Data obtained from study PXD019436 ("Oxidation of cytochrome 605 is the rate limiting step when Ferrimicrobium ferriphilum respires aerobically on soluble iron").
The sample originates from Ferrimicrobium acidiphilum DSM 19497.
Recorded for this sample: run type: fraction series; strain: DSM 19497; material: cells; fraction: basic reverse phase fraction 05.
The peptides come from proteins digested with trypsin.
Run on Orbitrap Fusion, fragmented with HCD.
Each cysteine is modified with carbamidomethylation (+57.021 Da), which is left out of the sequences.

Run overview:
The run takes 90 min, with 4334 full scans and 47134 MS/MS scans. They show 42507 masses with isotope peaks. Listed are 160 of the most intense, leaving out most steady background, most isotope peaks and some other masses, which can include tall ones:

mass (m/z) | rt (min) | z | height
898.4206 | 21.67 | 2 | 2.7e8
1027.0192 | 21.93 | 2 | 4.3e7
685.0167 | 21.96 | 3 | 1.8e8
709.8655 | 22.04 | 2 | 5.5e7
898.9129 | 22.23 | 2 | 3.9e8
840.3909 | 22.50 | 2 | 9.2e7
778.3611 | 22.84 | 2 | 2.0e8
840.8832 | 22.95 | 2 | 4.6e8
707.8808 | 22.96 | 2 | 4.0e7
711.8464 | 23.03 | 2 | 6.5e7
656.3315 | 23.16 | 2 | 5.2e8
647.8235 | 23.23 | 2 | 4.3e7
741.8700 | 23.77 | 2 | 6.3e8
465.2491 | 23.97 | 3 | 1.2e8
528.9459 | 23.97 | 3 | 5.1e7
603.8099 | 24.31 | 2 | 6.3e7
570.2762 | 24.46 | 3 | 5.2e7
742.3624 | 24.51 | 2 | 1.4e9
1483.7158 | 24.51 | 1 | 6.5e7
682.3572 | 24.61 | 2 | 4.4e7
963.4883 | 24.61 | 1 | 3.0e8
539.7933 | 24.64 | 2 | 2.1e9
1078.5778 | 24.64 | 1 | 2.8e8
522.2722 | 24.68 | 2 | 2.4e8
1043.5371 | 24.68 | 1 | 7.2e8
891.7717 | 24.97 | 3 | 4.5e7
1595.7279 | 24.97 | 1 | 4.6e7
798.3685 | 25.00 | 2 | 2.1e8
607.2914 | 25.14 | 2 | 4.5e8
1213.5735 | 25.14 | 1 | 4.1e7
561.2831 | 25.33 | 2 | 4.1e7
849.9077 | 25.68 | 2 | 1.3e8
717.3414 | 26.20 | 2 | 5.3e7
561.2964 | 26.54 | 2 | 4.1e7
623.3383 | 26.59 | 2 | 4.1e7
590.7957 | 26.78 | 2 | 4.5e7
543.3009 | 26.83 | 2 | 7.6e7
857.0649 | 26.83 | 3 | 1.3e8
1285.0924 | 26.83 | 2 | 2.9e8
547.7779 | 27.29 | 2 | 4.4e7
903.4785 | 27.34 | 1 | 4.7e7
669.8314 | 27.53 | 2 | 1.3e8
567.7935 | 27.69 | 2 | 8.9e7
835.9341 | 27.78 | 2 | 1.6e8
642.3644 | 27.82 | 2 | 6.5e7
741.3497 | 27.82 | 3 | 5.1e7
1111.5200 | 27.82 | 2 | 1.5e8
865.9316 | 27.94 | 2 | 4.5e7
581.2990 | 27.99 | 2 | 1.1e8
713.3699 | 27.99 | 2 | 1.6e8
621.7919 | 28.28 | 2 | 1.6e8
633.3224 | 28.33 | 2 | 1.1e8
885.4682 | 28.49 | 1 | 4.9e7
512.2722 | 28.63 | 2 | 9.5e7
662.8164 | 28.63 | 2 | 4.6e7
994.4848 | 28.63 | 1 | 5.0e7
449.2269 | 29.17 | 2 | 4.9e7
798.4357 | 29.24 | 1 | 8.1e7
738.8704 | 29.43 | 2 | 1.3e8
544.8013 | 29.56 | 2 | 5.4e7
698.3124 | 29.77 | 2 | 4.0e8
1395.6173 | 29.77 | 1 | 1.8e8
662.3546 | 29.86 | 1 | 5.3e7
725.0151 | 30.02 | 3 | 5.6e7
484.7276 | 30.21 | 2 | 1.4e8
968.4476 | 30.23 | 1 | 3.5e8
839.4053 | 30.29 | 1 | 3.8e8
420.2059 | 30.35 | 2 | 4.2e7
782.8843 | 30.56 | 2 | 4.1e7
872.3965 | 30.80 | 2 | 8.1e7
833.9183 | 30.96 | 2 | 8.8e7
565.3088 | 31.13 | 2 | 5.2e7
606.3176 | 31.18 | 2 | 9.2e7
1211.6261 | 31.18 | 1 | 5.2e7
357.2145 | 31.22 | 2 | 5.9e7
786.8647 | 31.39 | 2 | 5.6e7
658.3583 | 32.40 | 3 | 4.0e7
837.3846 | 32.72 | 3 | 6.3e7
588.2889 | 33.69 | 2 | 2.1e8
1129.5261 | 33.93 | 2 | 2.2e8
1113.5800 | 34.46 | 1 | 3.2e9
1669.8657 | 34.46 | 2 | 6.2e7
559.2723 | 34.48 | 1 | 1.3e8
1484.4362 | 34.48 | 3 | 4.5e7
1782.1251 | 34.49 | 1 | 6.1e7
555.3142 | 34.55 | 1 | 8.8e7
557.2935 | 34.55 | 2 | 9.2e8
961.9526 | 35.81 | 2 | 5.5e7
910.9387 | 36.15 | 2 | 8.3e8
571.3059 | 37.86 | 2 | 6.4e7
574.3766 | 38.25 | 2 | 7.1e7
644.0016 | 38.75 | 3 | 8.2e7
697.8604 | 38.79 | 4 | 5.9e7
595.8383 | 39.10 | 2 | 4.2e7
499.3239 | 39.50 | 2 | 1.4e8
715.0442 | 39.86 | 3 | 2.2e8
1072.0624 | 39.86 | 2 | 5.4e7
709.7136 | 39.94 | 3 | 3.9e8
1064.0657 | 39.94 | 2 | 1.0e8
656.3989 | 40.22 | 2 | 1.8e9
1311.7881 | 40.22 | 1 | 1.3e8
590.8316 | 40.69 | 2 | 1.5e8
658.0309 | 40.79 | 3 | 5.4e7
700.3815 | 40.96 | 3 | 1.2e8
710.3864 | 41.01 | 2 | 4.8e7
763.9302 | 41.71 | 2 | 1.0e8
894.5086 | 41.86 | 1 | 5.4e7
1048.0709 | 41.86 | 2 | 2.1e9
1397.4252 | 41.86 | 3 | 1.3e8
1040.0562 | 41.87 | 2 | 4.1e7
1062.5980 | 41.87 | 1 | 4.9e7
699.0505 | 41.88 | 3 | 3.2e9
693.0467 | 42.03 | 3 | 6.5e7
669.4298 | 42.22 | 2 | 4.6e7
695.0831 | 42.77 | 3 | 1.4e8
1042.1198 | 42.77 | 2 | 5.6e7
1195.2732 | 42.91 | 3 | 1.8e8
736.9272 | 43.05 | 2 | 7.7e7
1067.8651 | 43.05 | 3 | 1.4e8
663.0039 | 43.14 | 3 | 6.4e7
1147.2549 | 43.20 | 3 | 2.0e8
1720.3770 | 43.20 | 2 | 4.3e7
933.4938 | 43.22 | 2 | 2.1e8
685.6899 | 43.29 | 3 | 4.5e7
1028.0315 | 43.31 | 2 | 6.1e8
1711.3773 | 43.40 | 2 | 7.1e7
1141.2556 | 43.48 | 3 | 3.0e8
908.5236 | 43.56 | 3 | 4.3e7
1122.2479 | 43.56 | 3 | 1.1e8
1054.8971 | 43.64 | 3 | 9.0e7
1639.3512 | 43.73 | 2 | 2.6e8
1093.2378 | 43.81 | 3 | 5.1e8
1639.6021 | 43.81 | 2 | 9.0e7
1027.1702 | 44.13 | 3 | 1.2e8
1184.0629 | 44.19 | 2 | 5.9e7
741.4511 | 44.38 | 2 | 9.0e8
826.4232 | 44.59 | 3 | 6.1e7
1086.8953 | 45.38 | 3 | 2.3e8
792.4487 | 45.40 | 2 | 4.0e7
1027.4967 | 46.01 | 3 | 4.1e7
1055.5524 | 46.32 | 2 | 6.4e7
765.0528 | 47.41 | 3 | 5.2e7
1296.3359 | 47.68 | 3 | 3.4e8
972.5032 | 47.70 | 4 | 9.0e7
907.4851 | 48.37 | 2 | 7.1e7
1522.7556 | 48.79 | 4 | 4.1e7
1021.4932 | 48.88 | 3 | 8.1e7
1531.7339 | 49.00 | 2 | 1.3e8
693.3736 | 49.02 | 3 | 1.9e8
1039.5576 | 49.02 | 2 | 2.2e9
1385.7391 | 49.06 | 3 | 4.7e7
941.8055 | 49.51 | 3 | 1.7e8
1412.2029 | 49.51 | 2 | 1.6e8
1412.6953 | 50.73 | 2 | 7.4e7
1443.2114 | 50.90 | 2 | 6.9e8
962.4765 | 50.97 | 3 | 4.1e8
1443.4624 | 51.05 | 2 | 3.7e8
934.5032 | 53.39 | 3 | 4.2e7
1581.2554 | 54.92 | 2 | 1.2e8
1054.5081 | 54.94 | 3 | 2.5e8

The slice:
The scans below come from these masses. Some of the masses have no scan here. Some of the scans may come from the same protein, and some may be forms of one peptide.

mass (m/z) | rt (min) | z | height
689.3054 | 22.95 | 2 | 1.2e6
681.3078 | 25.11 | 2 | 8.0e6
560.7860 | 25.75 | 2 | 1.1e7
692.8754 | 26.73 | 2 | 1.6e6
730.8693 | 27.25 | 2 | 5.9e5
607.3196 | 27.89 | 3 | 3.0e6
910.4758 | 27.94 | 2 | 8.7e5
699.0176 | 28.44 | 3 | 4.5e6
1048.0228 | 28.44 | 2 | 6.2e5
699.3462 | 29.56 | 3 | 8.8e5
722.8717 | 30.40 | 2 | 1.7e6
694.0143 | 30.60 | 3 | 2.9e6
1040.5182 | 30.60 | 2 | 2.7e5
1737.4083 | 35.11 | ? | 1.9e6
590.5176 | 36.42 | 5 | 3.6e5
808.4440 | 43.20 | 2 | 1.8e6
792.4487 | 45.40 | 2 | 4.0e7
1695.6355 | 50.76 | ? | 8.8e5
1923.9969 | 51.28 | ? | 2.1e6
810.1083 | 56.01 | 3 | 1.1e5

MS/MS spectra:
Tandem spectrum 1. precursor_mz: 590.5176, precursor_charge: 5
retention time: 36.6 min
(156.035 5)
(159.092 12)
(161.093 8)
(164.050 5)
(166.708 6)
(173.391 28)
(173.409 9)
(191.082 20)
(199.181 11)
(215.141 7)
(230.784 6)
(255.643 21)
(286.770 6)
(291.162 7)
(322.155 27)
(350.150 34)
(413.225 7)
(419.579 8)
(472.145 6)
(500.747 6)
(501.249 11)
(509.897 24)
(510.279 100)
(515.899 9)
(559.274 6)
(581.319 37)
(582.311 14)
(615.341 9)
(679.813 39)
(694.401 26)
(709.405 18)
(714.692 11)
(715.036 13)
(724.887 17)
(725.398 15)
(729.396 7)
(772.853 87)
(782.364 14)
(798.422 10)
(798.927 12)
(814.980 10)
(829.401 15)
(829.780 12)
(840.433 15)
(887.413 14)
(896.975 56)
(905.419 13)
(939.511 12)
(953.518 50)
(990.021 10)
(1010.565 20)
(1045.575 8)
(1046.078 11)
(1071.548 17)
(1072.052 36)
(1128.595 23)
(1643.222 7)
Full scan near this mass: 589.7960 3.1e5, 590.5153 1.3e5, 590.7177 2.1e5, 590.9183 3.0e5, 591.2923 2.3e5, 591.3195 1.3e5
Best match: YWLTTVHYQEPIPRPPYILAPTHR [high, 90%]
Fragment ions: 159.092 (imm. W), 255.643 (y4^2+), 291.162 (y5^2+), 322.155 (a2), 350.150 (b2), 413.225 (y3), 501.249 (TVHY internal), 510.279 (y4), 581.319 (y5), 694.401 (y6), 709.405 (y12^2+), 714.692 (b17^3+), 953.518 (y8-17), 990.021 (b16^2+), 1071.548 (b17^2+), 1072.052 (b17^2+ iso1)

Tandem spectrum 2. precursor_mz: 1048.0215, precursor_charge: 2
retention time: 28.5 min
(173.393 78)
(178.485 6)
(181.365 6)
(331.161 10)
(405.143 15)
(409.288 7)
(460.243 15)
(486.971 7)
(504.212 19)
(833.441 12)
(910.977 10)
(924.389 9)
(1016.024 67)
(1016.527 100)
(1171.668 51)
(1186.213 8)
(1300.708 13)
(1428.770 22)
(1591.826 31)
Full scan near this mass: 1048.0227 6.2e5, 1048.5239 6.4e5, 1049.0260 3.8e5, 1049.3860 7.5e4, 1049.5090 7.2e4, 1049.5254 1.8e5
Best match: M[Oxidation]QEVYQEPIKESLVTER [high, 90%]
Fragment ions: 405.143 (b3), 504.212 (b4), 833.441 (y7), 1016.024 (p-64^2+), 1016.527 (p-64^2+ iso1), 1171.668 (y10), 1300.708 (y11), 1428.770 (y12), 1591.826 (y13)

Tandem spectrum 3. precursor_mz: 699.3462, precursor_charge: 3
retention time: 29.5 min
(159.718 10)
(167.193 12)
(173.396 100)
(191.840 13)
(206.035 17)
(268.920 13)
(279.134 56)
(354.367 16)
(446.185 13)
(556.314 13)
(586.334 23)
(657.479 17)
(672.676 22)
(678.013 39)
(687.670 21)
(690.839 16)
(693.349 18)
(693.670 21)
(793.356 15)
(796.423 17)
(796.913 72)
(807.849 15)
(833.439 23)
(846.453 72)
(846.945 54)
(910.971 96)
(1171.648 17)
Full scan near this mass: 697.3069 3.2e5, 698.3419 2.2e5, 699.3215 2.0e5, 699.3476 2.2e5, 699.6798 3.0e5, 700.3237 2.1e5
Best match: M[Oxidation]QEVYQ[Deamidated]EPIKESLVTER [moderate, 75%]
Fragment ions: 586.334 (y10^2+), 678.013 (p-64^3+), 693.349 (p-18^3+), 693.670 (p-17^3+), 796.913 (y13^2+), 833.439 (y7), 846.453 (y14^2+), 910.971 (y15^2+), 1171.648 (y10)

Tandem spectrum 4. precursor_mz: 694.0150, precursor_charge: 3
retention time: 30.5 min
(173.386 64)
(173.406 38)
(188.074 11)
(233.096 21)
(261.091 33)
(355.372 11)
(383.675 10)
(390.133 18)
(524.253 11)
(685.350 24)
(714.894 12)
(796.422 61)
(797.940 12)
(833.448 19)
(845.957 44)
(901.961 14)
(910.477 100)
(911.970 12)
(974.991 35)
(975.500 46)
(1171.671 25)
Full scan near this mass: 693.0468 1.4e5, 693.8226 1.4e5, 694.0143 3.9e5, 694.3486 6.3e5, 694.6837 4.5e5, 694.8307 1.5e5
Compared with scan 2, the neutral mass is about 15.01 Da lighter. Shared peaks include scan 2's y7 and y10. Moved by the same mass: scan 2's b3 to 390.133.
Best match: MQ[Deamidated]EVYQEPIKESLVTER [high, 90%]
Fragment ions: 233.096 (a2), 261.091 (b2), 390.133 (b3), 714.894 (y12^2+), 796.422 (y13^2+), 833.448 (y7), 845.957 (y14^2+), 901.961 (y15-17^2+), 910.477 (y15^2+), 974.991 (y16^2+), 975.500 (y16^2+ iso1), 1171.671 (y10)

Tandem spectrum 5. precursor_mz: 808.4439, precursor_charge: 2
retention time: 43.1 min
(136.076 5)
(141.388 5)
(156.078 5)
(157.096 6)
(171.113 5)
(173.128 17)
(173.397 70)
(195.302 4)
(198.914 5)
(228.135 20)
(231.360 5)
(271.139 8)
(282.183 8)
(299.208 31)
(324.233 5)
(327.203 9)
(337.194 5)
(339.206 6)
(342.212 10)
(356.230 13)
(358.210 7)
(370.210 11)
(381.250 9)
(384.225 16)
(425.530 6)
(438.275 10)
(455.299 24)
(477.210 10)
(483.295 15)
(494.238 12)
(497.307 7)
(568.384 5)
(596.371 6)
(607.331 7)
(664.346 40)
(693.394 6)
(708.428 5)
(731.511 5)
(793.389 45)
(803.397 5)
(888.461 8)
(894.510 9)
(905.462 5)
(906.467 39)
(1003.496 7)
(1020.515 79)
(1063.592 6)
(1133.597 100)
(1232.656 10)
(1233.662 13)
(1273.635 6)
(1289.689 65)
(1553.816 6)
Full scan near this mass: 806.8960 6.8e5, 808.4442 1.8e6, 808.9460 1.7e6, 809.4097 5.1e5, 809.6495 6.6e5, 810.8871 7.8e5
Best match: LGGVGVLNLEGLW[Dioxidation]TR [high, 85%]
Fragment ions: 157.096 (GV internal), 171.113 (b2), 228.135 (b3), 271.139 (GGVG internal), 299.208 (a4), 327.203 (b4), 356.230 (a5), 384.225 (b5), 455.299 (a6), 477.210 (y3-17), 483.295 (b6), 494.238 (y3), 568.384 (a7), 596.371 (b7), 664.346 (y5), 693.394 (b8-17), 793.389 (y6), 888.461 (y7-18), 906.467 (y7), 1003.496 (y8-17), 1020.515 (y8), 1133.597 (y9), 1232.656 (y10), 1233.662 (y10 iso1), 1289.689 (y11)

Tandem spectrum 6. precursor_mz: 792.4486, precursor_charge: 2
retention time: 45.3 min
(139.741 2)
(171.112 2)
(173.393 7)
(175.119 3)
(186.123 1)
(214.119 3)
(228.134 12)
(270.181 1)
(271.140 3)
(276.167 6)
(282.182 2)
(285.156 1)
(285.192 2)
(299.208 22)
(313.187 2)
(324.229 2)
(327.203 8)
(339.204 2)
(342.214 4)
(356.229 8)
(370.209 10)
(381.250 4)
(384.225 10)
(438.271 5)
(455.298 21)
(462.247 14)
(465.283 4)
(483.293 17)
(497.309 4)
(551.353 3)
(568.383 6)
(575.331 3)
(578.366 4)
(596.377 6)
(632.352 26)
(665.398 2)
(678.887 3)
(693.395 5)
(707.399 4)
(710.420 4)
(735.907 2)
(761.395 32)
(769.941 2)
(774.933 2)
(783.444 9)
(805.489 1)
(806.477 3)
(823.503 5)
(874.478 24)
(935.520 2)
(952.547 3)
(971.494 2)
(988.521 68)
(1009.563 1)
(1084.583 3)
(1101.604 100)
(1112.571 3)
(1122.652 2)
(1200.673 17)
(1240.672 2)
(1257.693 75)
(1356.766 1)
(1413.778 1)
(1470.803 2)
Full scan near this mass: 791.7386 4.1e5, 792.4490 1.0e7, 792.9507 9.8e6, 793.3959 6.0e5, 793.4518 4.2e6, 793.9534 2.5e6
Relative to scan 5, this peptide measures about 31.99 Da lighter. Recurring here: scan 5's b2, b3, b4, b5, b6 and b7. Moved by the same mass: scan 5's y3 to 462.247, y5 to 632.352, y6 to 761.395, y7 to 874.478, y8 to 988.521.
Best match: LGGVGVLNLEGLWTR [very high, 99%]
Fragment ions: 171.112 (b2), 175.119 (y1), 214.119 (GGV internal), 228.134 (b3), 270.181 (GVL internal), 271.140 (GGVG internal), 276.167 (y2), 299.208 (a4), 313.187 (GVGV internal), 327.203 (b4), 356.229 (a5), 384.225 (b5), 455.298 (a6), 462.247 (y3), 465.283 (b6-18), 483.293 (b6), 568.383 (a7), 575.331 (y4), 578.366 (b7-18), 596.377 (b7), 632.352 (y5), 678.887 (y12^2+), 693.395 (b8-17), 707.399 (y13^2+), 710.420 (b8), 735.907 (y14^2+), 761.395 (y6), 783.444 (p-18^2+), 805.489 (b9-18), 806.477 (b9-17), 823.503 (b9), 874.478 (y7), 935.520 (b10-17), 952.547 (b10), 971.494 (y8-17), 988.521 (y8), 1009.563 (b11), 1084.583 (y9-17), 1101.604 (y9), 1122.652 (b12), 1200.673 (y10), 1240.672 (y11-17), 1257.693 (y11), 1356.766 (y12), 1413.778 (y13), 1470.803 (y14)

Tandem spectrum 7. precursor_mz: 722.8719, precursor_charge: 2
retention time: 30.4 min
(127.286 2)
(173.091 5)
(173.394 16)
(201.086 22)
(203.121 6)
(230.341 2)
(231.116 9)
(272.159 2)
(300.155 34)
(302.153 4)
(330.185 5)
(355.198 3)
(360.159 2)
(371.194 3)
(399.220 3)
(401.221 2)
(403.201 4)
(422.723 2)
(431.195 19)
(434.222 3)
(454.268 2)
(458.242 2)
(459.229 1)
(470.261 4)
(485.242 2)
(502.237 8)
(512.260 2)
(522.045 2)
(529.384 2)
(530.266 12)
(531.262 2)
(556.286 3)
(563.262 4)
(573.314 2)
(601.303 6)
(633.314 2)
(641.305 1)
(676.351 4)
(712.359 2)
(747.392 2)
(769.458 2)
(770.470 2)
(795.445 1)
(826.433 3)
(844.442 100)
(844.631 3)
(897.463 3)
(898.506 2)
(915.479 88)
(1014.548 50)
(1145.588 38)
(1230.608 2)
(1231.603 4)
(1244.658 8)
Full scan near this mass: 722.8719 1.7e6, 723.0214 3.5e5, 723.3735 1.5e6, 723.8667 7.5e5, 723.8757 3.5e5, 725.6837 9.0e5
Best match: AEVMVAPALQ[Deamidated]TEGK [very high, 98%]
Fragment ions: 173.091 (a2), 201.086 (b2), 203.121 (VM-28 internal), 231.116 (VM internal), 272.159 (a3), 300.155 (b3), 302.153 (MVA internal), 330.185 (VMV internal), 360.159 (EVM internal), 401.221 (VMVA internal), 403.201 (a4), 422.723 (y8^2+), 431.195 (b4), 434.222 (y4), 458.242 (y9^2+), 459.229 (EVMV internal), 512.260 (b5-18), 530.266 (b5), 563.262 (y5), 601.303 (b6), 676.351 (y6), 747.392 (y7), 826.433 (y8-18), 844.442 (y8), 897.463 (y9-18), 915.479 (y9), 1014.548 (y10), 1145.588 (y11), 1244.658 (y12)

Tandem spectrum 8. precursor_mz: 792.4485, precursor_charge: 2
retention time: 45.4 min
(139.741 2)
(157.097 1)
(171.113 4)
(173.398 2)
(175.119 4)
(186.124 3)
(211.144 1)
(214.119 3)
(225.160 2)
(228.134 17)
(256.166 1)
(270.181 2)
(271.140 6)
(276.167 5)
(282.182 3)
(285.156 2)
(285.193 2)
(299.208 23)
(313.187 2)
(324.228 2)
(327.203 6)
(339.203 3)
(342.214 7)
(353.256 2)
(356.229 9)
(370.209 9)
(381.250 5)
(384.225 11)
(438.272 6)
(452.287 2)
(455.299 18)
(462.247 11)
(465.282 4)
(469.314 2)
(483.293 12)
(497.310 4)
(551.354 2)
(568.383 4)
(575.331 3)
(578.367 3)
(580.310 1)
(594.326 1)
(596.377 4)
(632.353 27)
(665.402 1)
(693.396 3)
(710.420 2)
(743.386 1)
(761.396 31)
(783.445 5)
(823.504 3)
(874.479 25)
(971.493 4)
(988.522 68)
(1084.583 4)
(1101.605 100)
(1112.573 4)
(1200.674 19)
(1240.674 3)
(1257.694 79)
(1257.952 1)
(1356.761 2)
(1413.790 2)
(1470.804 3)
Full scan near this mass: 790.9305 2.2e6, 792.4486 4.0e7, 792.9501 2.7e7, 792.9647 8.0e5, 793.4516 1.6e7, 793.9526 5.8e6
The same precursor as scan 6 and at about the same time. Recurring here: scan 6's y7, y8, y9, y10, y11, y12, y13 and y14.
Best match: LGGVGVLNLEGLWTR [very high, 99%]
Fragment ions: 157.097 (GV internal), 171.113 (b2), 175.119 (y1), 214.119 (GGV internal), 228.134 (b3), 256.166 (VGV internal), 270.181 (GVL internal), 271.140 (GGVG internal), 276.167 (y2), 299.208 (a4), 313.187 (GVGV internal), 327.203 (b4), 356.229 (a5), 384.225 (b5), 455.299 (a6), 462.247 (y3), 465.282 (b6-18), 483.293 (b6), 568.383 (a7), 575.331 (y4), 578.367 (b7-18), 596.377 (b7), 632.353 (y5), 693.396 (b8-17), 710.420 (b8), 743.386 (y6-18), 761.396 (y6), 783.445 (p-18^2+), 823.504 (b9), 874.479 (y7), 971.493 (y8-17), 988.522 (y8), 1084.583 (y9-17), 1101.605 (y9), 1200.674 (y10), 1240.674 (y11-17), 1257.694 (y11), 1356.761 (y12), 1413.790 (y13), 1470.804 (y14)

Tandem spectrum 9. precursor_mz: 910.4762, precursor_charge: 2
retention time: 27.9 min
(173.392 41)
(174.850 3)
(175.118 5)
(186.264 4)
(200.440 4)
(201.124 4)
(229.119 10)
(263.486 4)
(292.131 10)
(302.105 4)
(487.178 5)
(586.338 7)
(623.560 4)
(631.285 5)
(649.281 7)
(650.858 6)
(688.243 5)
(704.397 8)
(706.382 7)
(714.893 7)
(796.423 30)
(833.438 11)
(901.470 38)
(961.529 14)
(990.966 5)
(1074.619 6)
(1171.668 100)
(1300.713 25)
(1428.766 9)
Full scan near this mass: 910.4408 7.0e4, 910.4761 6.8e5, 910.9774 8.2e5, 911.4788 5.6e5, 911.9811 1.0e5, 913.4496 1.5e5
Against scan 4, this peptide measures about 260.09 Da lighter. The peaks in common include that scan's y7, y10, y12^2+ and y13^2+.
Best match: EVYQEPIKESLVTER [very high, 99%]
Fragment ions: 175.118 (y1), 201.124 (a2), 229.119 (b2), 292.131 (YQ internal), 586.338 (y10^2+), 649.281 (b5), 650.858 (y11^2+), 704.397 (y6), 706.382 (y12-17^2+), 714.893 (y12^2+), 796.423 (y13^2+), 833.438 (y7), 901.470 (p-18^2+), 961.529 (y8), 1074.619 (y9), 1171.668 (y10), 1300.713 (y11), 1428.766 (y12)

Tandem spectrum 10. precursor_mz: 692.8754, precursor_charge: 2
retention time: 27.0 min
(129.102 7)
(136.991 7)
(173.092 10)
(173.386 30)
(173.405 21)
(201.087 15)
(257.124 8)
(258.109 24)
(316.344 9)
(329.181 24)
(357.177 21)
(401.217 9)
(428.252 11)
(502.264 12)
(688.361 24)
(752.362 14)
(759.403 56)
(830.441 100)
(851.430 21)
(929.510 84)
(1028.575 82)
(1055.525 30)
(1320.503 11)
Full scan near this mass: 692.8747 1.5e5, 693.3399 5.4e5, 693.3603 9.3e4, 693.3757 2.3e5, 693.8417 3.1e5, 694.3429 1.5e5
Best match: AEGVVVAASVTPQ[Deamidated]R [high, 95%]
Fragment ions: 173.092 (a2), 201.087 (b2), 258.109 (b3), 329.181 (a4), 357.177 (b4), 401.217 (y3), 502.264 (y4), 688.361 (y6), 759.403 (y7), 830.441 (y8), 929.510 (y9), 1028.575 (y10)

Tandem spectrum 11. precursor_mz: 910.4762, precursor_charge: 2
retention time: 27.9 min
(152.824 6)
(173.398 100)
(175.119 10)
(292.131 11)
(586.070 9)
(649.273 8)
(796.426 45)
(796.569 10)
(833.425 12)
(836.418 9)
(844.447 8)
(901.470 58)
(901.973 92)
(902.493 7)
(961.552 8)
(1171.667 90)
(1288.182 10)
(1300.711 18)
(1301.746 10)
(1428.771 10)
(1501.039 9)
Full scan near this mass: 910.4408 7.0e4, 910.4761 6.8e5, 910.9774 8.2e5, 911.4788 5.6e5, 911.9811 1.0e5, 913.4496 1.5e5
Same precursor as scan 9 and at about the same time. Shared peaks include scan 9's b5, y1, y7, y10, y11, y12 and y13^2+.
Best match: EVYQEPIKESLVTER [high, 90%]
Fragment ions: 175.119 (y1), 292.131 (YQ internal), 649.273 (b5), 796.426 (y13^2+), 833.425 (y7), 901.470 (p-18^2+), 901.973 (p-17^2+), 1171.667 (y10), 1300.711 (y11), 1428.771 (y12)

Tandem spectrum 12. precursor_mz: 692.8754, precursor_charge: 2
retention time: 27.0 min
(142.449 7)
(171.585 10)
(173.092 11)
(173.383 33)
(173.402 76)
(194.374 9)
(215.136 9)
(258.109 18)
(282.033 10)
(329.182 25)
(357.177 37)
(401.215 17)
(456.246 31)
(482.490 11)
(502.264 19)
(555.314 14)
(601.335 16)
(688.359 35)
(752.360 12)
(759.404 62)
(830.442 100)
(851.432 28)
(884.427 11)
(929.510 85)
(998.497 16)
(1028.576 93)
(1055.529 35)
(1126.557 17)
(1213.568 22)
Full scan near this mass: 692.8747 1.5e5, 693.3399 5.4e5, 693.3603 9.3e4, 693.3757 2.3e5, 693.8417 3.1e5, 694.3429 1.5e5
The same precursor as scan 10 and at about the same time. Shared peaks include that scan's b4, y3, y4, y6, y7, y8, y9 and y10.
Best match: AEGVVVAASVTPQ[Deamidated]R [high, 95%]
Fragment ions: 173.092 (a2), 258.109 (b3), 329.182 (a4), 357.177 (b4), 401.215 (y3), 456.246 (b5), 502.264 (y4), 555.314 (b6), 601.335 (y5), 688.359 (y6), 759.404 (y7), 830.442 (y8), 929.510 (y9), 1028.576 (y10)

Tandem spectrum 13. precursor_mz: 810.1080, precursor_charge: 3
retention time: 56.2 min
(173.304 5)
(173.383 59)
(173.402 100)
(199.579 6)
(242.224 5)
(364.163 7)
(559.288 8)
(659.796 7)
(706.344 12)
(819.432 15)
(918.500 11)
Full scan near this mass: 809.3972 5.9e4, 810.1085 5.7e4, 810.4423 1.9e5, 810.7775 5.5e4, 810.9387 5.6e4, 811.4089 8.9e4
Best match: DAVEIAQAALLAGSSLVIFPEGTR [low, 60%]
Fragment ions: 559.288 (y5), 706.344 (y6), 819.432 (y7), 918.500 (y8)

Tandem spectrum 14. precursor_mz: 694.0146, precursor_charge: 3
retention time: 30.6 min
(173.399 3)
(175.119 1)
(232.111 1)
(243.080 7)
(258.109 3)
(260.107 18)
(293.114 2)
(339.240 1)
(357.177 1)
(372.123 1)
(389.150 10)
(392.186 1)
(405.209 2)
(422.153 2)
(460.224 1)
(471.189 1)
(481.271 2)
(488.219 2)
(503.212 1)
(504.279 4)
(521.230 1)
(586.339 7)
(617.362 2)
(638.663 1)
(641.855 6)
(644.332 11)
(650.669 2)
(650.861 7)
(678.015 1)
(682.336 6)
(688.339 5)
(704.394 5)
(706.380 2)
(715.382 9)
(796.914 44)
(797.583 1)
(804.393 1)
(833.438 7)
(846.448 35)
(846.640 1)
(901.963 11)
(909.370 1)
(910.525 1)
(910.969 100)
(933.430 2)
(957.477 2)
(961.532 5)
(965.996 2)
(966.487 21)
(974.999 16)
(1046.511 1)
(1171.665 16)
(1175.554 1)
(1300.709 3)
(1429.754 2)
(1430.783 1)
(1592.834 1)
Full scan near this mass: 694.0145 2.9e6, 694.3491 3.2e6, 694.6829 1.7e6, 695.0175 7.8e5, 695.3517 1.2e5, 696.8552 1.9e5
Same precursor as scan 4 and at about the same time. A modification may sit on another residue here, which would move the fragments between the two sites. The peaks in common include that scan's y7, y10 and y16^2+.
Best match: MQEVYQ[Deamidated]EPIKESLVTER [very high, 99%]
Fragment ions: 175.119 (y1), 232.111 (a2), 243.080 (b2-17), 258.109 (QE internal), 260.107 (b2), 293.114 (YQ[Deamidated] internal), 339.240 (PIK internal), 357.177 (QEV internal), 372.123 (b3-17), 389.150 (b3), 405.209 (y3), 460.224 (a4), 471.189 (b4-17), 481.271 (y8^2+), 488.219 (b4), 504.279 (y4), 586.339 (y10^2+), 617.362 (y5), 641.855 (y11-18^2+), 650.861 (y11^2+), 688.339 (p-17^3+), 704.394 (y6), 706.380 (y12-18^2+), 715.382 (y12^2+), 796.914 (y13^2+), 833.438 (y7), 846.448 (y14^2+), 901.963 (y15-18^2+), 909.370 (b7), 910.969 (y15^2+), 961.532 (y8), 965.996 (y16-18^2+), 966.487 (y16-17^2+), 974.999 (y16^2+), 1171.665 (y10), 1300.709 (y11), 1429.754 (y12), 1592.834 (y13)

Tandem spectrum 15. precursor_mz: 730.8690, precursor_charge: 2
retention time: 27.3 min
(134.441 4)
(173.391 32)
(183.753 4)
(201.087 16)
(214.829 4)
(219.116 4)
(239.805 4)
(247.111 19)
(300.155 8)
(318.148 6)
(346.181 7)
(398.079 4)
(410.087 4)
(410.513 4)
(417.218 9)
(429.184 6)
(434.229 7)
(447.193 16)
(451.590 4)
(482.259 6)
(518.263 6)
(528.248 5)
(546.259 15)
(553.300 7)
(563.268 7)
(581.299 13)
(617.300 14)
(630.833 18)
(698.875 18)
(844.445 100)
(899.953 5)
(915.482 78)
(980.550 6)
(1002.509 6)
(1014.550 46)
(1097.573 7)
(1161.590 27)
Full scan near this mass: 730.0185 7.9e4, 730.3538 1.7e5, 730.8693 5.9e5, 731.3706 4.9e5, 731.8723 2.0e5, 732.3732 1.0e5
Relative to scan 7, this peptide measures about 15.99 Da heavier. Recurring here: that scan's b2, b3, y4, y5, y8, y9 and y10. Moved by the same mass: scan 7's b4 to 447.193, b5 to 546.259, b6 to 617.300, y11 to 1161.590.
Best match: AEVM[Oxidation]VAPALQ[Deamidated]TEGK [very high, 98%]
Fragment ions: 201.087 (b2), 219.116 (VM[Oxidation]-28 internal), 247.111 (VM[Oxidation] internal), 300.155 (b3), 318.148 (M[Oxidation]VA internal), 346.181 (VM[Oxidation]V internal), 417.218 (VM[Oxidation]VA internal), 429.184 (b4-18), 434.229 (y4), 447.193 (b4), 518.263 (a5), 528.248 (b5-18), 546.259 (b5), 553.300 (b6-64), 563.268 (y5), 581.299 (y11^2+), 617.300 (b6), 630.833 (y12^2+), 698.875 (p-64^2+), 844.445 (y8), 915.482 (y9), 1014.550 (y10), 1161.590 (y11)

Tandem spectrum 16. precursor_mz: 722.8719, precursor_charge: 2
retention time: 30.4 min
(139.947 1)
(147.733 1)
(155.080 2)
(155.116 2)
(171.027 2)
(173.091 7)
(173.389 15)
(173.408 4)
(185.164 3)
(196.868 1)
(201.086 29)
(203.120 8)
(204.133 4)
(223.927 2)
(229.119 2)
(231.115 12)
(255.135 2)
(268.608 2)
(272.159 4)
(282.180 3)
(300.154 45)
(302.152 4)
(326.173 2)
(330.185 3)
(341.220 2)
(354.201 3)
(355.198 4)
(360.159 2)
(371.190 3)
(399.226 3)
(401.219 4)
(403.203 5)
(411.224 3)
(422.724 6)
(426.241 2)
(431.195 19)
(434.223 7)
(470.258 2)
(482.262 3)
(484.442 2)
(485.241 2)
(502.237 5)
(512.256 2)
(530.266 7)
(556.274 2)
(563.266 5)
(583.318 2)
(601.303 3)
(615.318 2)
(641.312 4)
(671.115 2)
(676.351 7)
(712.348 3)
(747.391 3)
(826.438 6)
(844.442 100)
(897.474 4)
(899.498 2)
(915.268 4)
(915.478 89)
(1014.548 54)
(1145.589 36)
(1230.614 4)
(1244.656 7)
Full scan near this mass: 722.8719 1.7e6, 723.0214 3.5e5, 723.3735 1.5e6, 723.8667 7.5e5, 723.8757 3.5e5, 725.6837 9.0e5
The same precursor as scan 7 and at about the same time. Recurring here: scan 7's y6, y7, y8, y8^2+, y9, y10, y11 and y12.
Best match: AEVMVAPALQ[Deamidated]TEGK [very high, 99%]
Fragment ions: 173.091 (a2), 201.086 (b2), 203.120 (VM-28 internal), 204.133 (y2), 229.119 (EV internal), 231.115 (VM internal), 272.159 (a3), 282.180 (PAL internal), 300.154 (b3), 302.152 (MVA internal), 330.185 (VMV internal), 360.159 (EVM internal), 401.219 (VMVA internal), 403.203 (a4), 411.224 (PALQ[Deamidated] internal), 422.724 (y8^2+), 431.195 (b4), 434.223 (y4), 512.256 (b5-18), 530.266 (b5), 563.266 (y5), 601.303 (b6), 641.312 (PALQ[Deamidated]TE internal), 676.351 (y6), 747.391 (y7), 826.438 (y8-18), 844.442 (y8), 897.474 (y9-18), 915.478 (y9), 1014.548 (y10), 1145.589 (y11), 1244.656 (y12)

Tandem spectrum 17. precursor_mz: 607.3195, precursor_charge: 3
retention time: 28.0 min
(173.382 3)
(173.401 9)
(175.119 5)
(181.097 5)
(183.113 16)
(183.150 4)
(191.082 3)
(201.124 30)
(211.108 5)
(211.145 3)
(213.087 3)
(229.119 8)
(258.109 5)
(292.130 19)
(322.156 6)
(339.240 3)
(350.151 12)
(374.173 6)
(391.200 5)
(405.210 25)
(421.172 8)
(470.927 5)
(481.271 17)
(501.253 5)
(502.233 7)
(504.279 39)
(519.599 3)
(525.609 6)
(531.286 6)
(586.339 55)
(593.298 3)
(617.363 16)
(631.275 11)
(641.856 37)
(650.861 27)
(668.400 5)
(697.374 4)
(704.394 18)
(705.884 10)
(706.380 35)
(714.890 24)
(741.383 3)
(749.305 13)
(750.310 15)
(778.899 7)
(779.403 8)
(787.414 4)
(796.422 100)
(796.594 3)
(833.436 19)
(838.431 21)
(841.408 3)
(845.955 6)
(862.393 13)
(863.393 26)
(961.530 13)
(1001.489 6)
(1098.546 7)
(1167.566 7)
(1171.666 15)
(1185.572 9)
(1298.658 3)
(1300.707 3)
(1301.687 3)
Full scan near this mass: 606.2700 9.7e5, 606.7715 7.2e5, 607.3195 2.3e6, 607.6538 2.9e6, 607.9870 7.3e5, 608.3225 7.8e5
The same neutral mass as scan 9, at another charge and at about the same time. Recurring here: scan 9's y7, y8, y10, y10^2+, y11, y11^2+, y12^2+ and y13^2+.
Best match: EVYQEPIKESLVTER [very high, 99%]
Fragment ions: 175.119 (y1), 183.150 (PI-28 internal), 201.124 (a2), 211.108 (b2-18), 211.145 (PI internal), 229.119 (b2), 258.109 (QE internal), 292.130 (YQ internal), 339.240 (PIK internal), 374.173 (b3-18), 391.200 (VYQ internal), 405.210 (y3), 421.172 (YQE internal), 481.271 (y8^2+), 502.233 (b4-18), 504.279 (y4), 531.286 (y13^3+), 586.339 (y10^2+), 593.298 (b10-18^2+), 617.363 (y5), 631.275 (b5-18), 641.856 (y11-18^2+), 650.861 (y11^2+), 668.400 (PIKESL internal), 704.394 (y6), 705.884 (y12-18^2+), 706.380 (y12-17^2+), 714.890 (y12^2+), 787.414 (y13-18^2+), 796.422 (y13^2+), 833.436 (y7), 841.408 (b7-18), 845.955 (y14^2+), 961.530 (y8), 1098.546 (b9-18), 1171.666 (y10), 1185.572 (b10-18), 1298.658 (b11-18), 1300.707 (y11)

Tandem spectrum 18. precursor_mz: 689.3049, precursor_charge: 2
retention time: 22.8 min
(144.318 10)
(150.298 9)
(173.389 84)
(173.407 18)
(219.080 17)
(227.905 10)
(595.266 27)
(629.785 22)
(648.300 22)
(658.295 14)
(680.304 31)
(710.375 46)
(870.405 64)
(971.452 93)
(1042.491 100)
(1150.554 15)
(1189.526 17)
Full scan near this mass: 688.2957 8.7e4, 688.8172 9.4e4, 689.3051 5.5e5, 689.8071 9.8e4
Best match: TSM[Oxidation]ATCGYETIK [high, 90%]
Fragment ions: 219.080 (M[Oxidation]A internal), 595.266 (y10^2+), 680.304 (p-18^2+), 710.375 (y6), 870.405 (y7), 971.452 (y8), 1042.491 (y9), 1189.526 (y10)

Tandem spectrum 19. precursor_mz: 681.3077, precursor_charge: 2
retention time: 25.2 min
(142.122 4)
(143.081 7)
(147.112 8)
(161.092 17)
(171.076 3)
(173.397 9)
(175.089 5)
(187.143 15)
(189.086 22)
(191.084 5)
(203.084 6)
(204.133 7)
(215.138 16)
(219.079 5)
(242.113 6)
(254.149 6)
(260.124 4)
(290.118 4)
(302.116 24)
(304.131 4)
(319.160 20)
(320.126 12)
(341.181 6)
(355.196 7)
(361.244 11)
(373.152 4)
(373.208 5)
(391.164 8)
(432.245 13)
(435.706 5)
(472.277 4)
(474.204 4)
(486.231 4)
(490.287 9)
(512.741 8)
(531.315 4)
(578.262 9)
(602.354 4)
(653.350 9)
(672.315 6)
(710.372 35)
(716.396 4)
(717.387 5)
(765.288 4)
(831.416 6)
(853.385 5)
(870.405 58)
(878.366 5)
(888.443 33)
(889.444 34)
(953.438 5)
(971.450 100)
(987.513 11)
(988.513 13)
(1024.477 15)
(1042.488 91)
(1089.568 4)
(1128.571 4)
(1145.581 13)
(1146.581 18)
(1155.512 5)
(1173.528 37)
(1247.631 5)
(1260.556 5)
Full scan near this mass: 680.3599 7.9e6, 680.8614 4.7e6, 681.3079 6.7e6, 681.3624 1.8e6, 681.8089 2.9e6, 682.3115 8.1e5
Relative to scan 18, the neutral mass is about 15.99 Da lighter. The peaks in common include that scan's y6, y7, y8 and y9. Shifted by that mass: that scan's y10 to 1173.528.
Best match: TSMATCGYETIK [very high, 99%]
Fragment ions: 147.112 (y1), 161.092 (a2), 171.076 (b2-18), 175.089 (MA-28 internal), 187.143 (TI-28 internal), 189.086 (b2), 191.084 (SM-28 internal), 203.084 (MA internal), 215.138 (TI internal), 219.079 (SM internal), 290.118 (SMA internal), 302.116 (b3-18), 304.131 (MAT internal), 320.126 (b3), 361.244 (y3), 373.152 (b4-18), 391.164 (b4), 435.706 (y7^2+), 472.277 (y4-18), 474.204 (b5-18), 486.231 (y8^2+), 490.287 (y4), 512.741 (y9-18^2+), 578.262 (y10-18^2+), 653.350 (y5), 672.315 (p-18^2+), 710.372 (y6), 853.385 (y7-17), 870.405 (y7), 953.438 (y8-18), 971.450 (y8), 1024.477 (y9-18), 1042.488 (y9), 1155.512 (y10-18), 1173.528 (y10), 1260.556 (y11)

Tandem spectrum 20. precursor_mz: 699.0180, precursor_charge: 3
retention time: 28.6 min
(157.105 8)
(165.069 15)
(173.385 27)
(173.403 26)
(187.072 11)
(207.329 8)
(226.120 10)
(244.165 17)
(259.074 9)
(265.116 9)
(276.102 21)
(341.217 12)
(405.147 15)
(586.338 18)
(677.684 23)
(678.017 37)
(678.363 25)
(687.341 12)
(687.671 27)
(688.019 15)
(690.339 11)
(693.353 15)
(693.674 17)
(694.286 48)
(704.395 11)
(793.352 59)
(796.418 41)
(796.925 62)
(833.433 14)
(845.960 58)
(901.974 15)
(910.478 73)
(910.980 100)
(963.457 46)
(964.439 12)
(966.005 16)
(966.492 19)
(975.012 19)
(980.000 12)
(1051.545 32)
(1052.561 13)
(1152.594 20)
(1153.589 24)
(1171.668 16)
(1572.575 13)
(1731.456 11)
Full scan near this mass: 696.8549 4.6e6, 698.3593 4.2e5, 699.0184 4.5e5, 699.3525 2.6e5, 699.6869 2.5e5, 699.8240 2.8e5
The same neutral mass as scan 2, in a different charge state and at about the same time. Shared peaks include scan 2's b3, y7 and y10.
Best match: M[Oxidation]QEVYQEPIKESLVTER [high, 90%]
Fragment ions: 259.074 (b2-17), 276.102 (b2), 405.147 (b3), 586.338 (y10^2+), 677.684 (p-64^3+), 678.017 (p-64^3+ iso1), 704.395 (y6), 796.418 (y13^2+), 796.925 (y13^2+ iso1), 833.433 (y7), 845.960 (y14^2+), 910.478 (y15^2+), 910.980 (y15^2+ iso1), 1171.668 (y10)

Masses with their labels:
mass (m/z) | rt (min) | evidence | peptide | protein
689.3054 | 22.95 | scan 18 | TSM[Oxidation]ATCGYETIK | Putative oxidoreductase (A0A0D8FWX2)
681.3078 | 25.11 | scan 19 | TSMATCGYETIK | Putative oxidoreductase (A0A0D8FWX2)
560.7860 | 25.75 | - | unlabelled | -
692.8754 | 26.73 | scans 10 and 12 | AEGVVVAASVTPQ[Deamidated]R | Putative oxidoreductase (A0A0D8FWX2)
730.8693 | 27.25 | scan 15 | AEVM[Oxidation]VAPALQ[Deamidated]TEGK | Putative oxidoreductase (A0A0D8FWX2)
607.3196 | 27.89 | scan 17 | EVYQEPIKESLVTER | Putative oxidoreductase (A0A0D8FWX2)
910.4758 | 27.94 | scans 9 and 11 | EVYQEPIKESLVTER | Putative oxidoreductase (A0A0D8FWX2)
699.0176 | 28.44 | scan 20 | M[Oxidation]QEVYQEPIKESLVTER | Putative oxidoreductase (A0A0D8FWX2)
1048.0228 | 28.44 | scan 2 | M[Oxidation]QEVYQEPIKESLVTER | Putative oxidoreductase (A0A0D8FWX2)
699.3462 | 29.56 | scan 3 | M[Oxidation]QEVYQ[Deamidated]EPIKESLVTER (uncertain) | Putative oxidoreductase (A0A0D8FWX2), if the peptide is right
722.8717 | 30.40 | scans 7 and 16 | AEVMVAPALQ[Deamidated]TEGK | Putative oxidoreductase (A0A0D8FWX2)
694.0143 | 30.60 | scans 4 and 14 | MQEVYQ[Deamidated]EPIKESLVTER | Putative oxidoreductase (A0A0D8FWX2)
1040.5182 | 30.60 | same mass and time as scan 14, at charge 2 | MQEVYQ[Deamidated]EPIKESLVTER | Putative oxidoreductase (A0A0D8FWX2)
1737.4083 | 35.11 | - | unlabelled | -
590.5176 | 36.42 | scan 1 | YWLTTVHYQEPIPRPPYILAPTHR | plsC2
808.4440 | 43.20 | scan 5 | LGGVGVLNLEGLW[Dioxidation]TR | Putative oxidoreductase (A0A0D8FWX2)
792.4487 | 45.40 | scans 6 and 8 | LGGVGVLNLEGLWTR | Putative oxidoreductase (A0A0D8FWX2)
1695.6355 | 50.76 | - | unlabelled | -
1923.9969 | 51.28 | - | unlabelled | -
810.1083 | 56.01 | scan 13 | DAVEIAQAALLAGSSLVIFPEGTR (uncertain) | plsC2, if the peptide is right

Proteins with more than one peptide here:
- Scans 2, 4, 5, 6, 7, 8, 9, 10, 11, 12, 14, 15, 16, 17, 18, 19 and 20: 6 peptides of Putative oxidoreductase (FEAC_05060, A0A0D8FWX2). These scans cover residues 70-84, 107-123, 129-142, 346-357 and 362-375 of its 387 residues. Scan 3 may belong here too.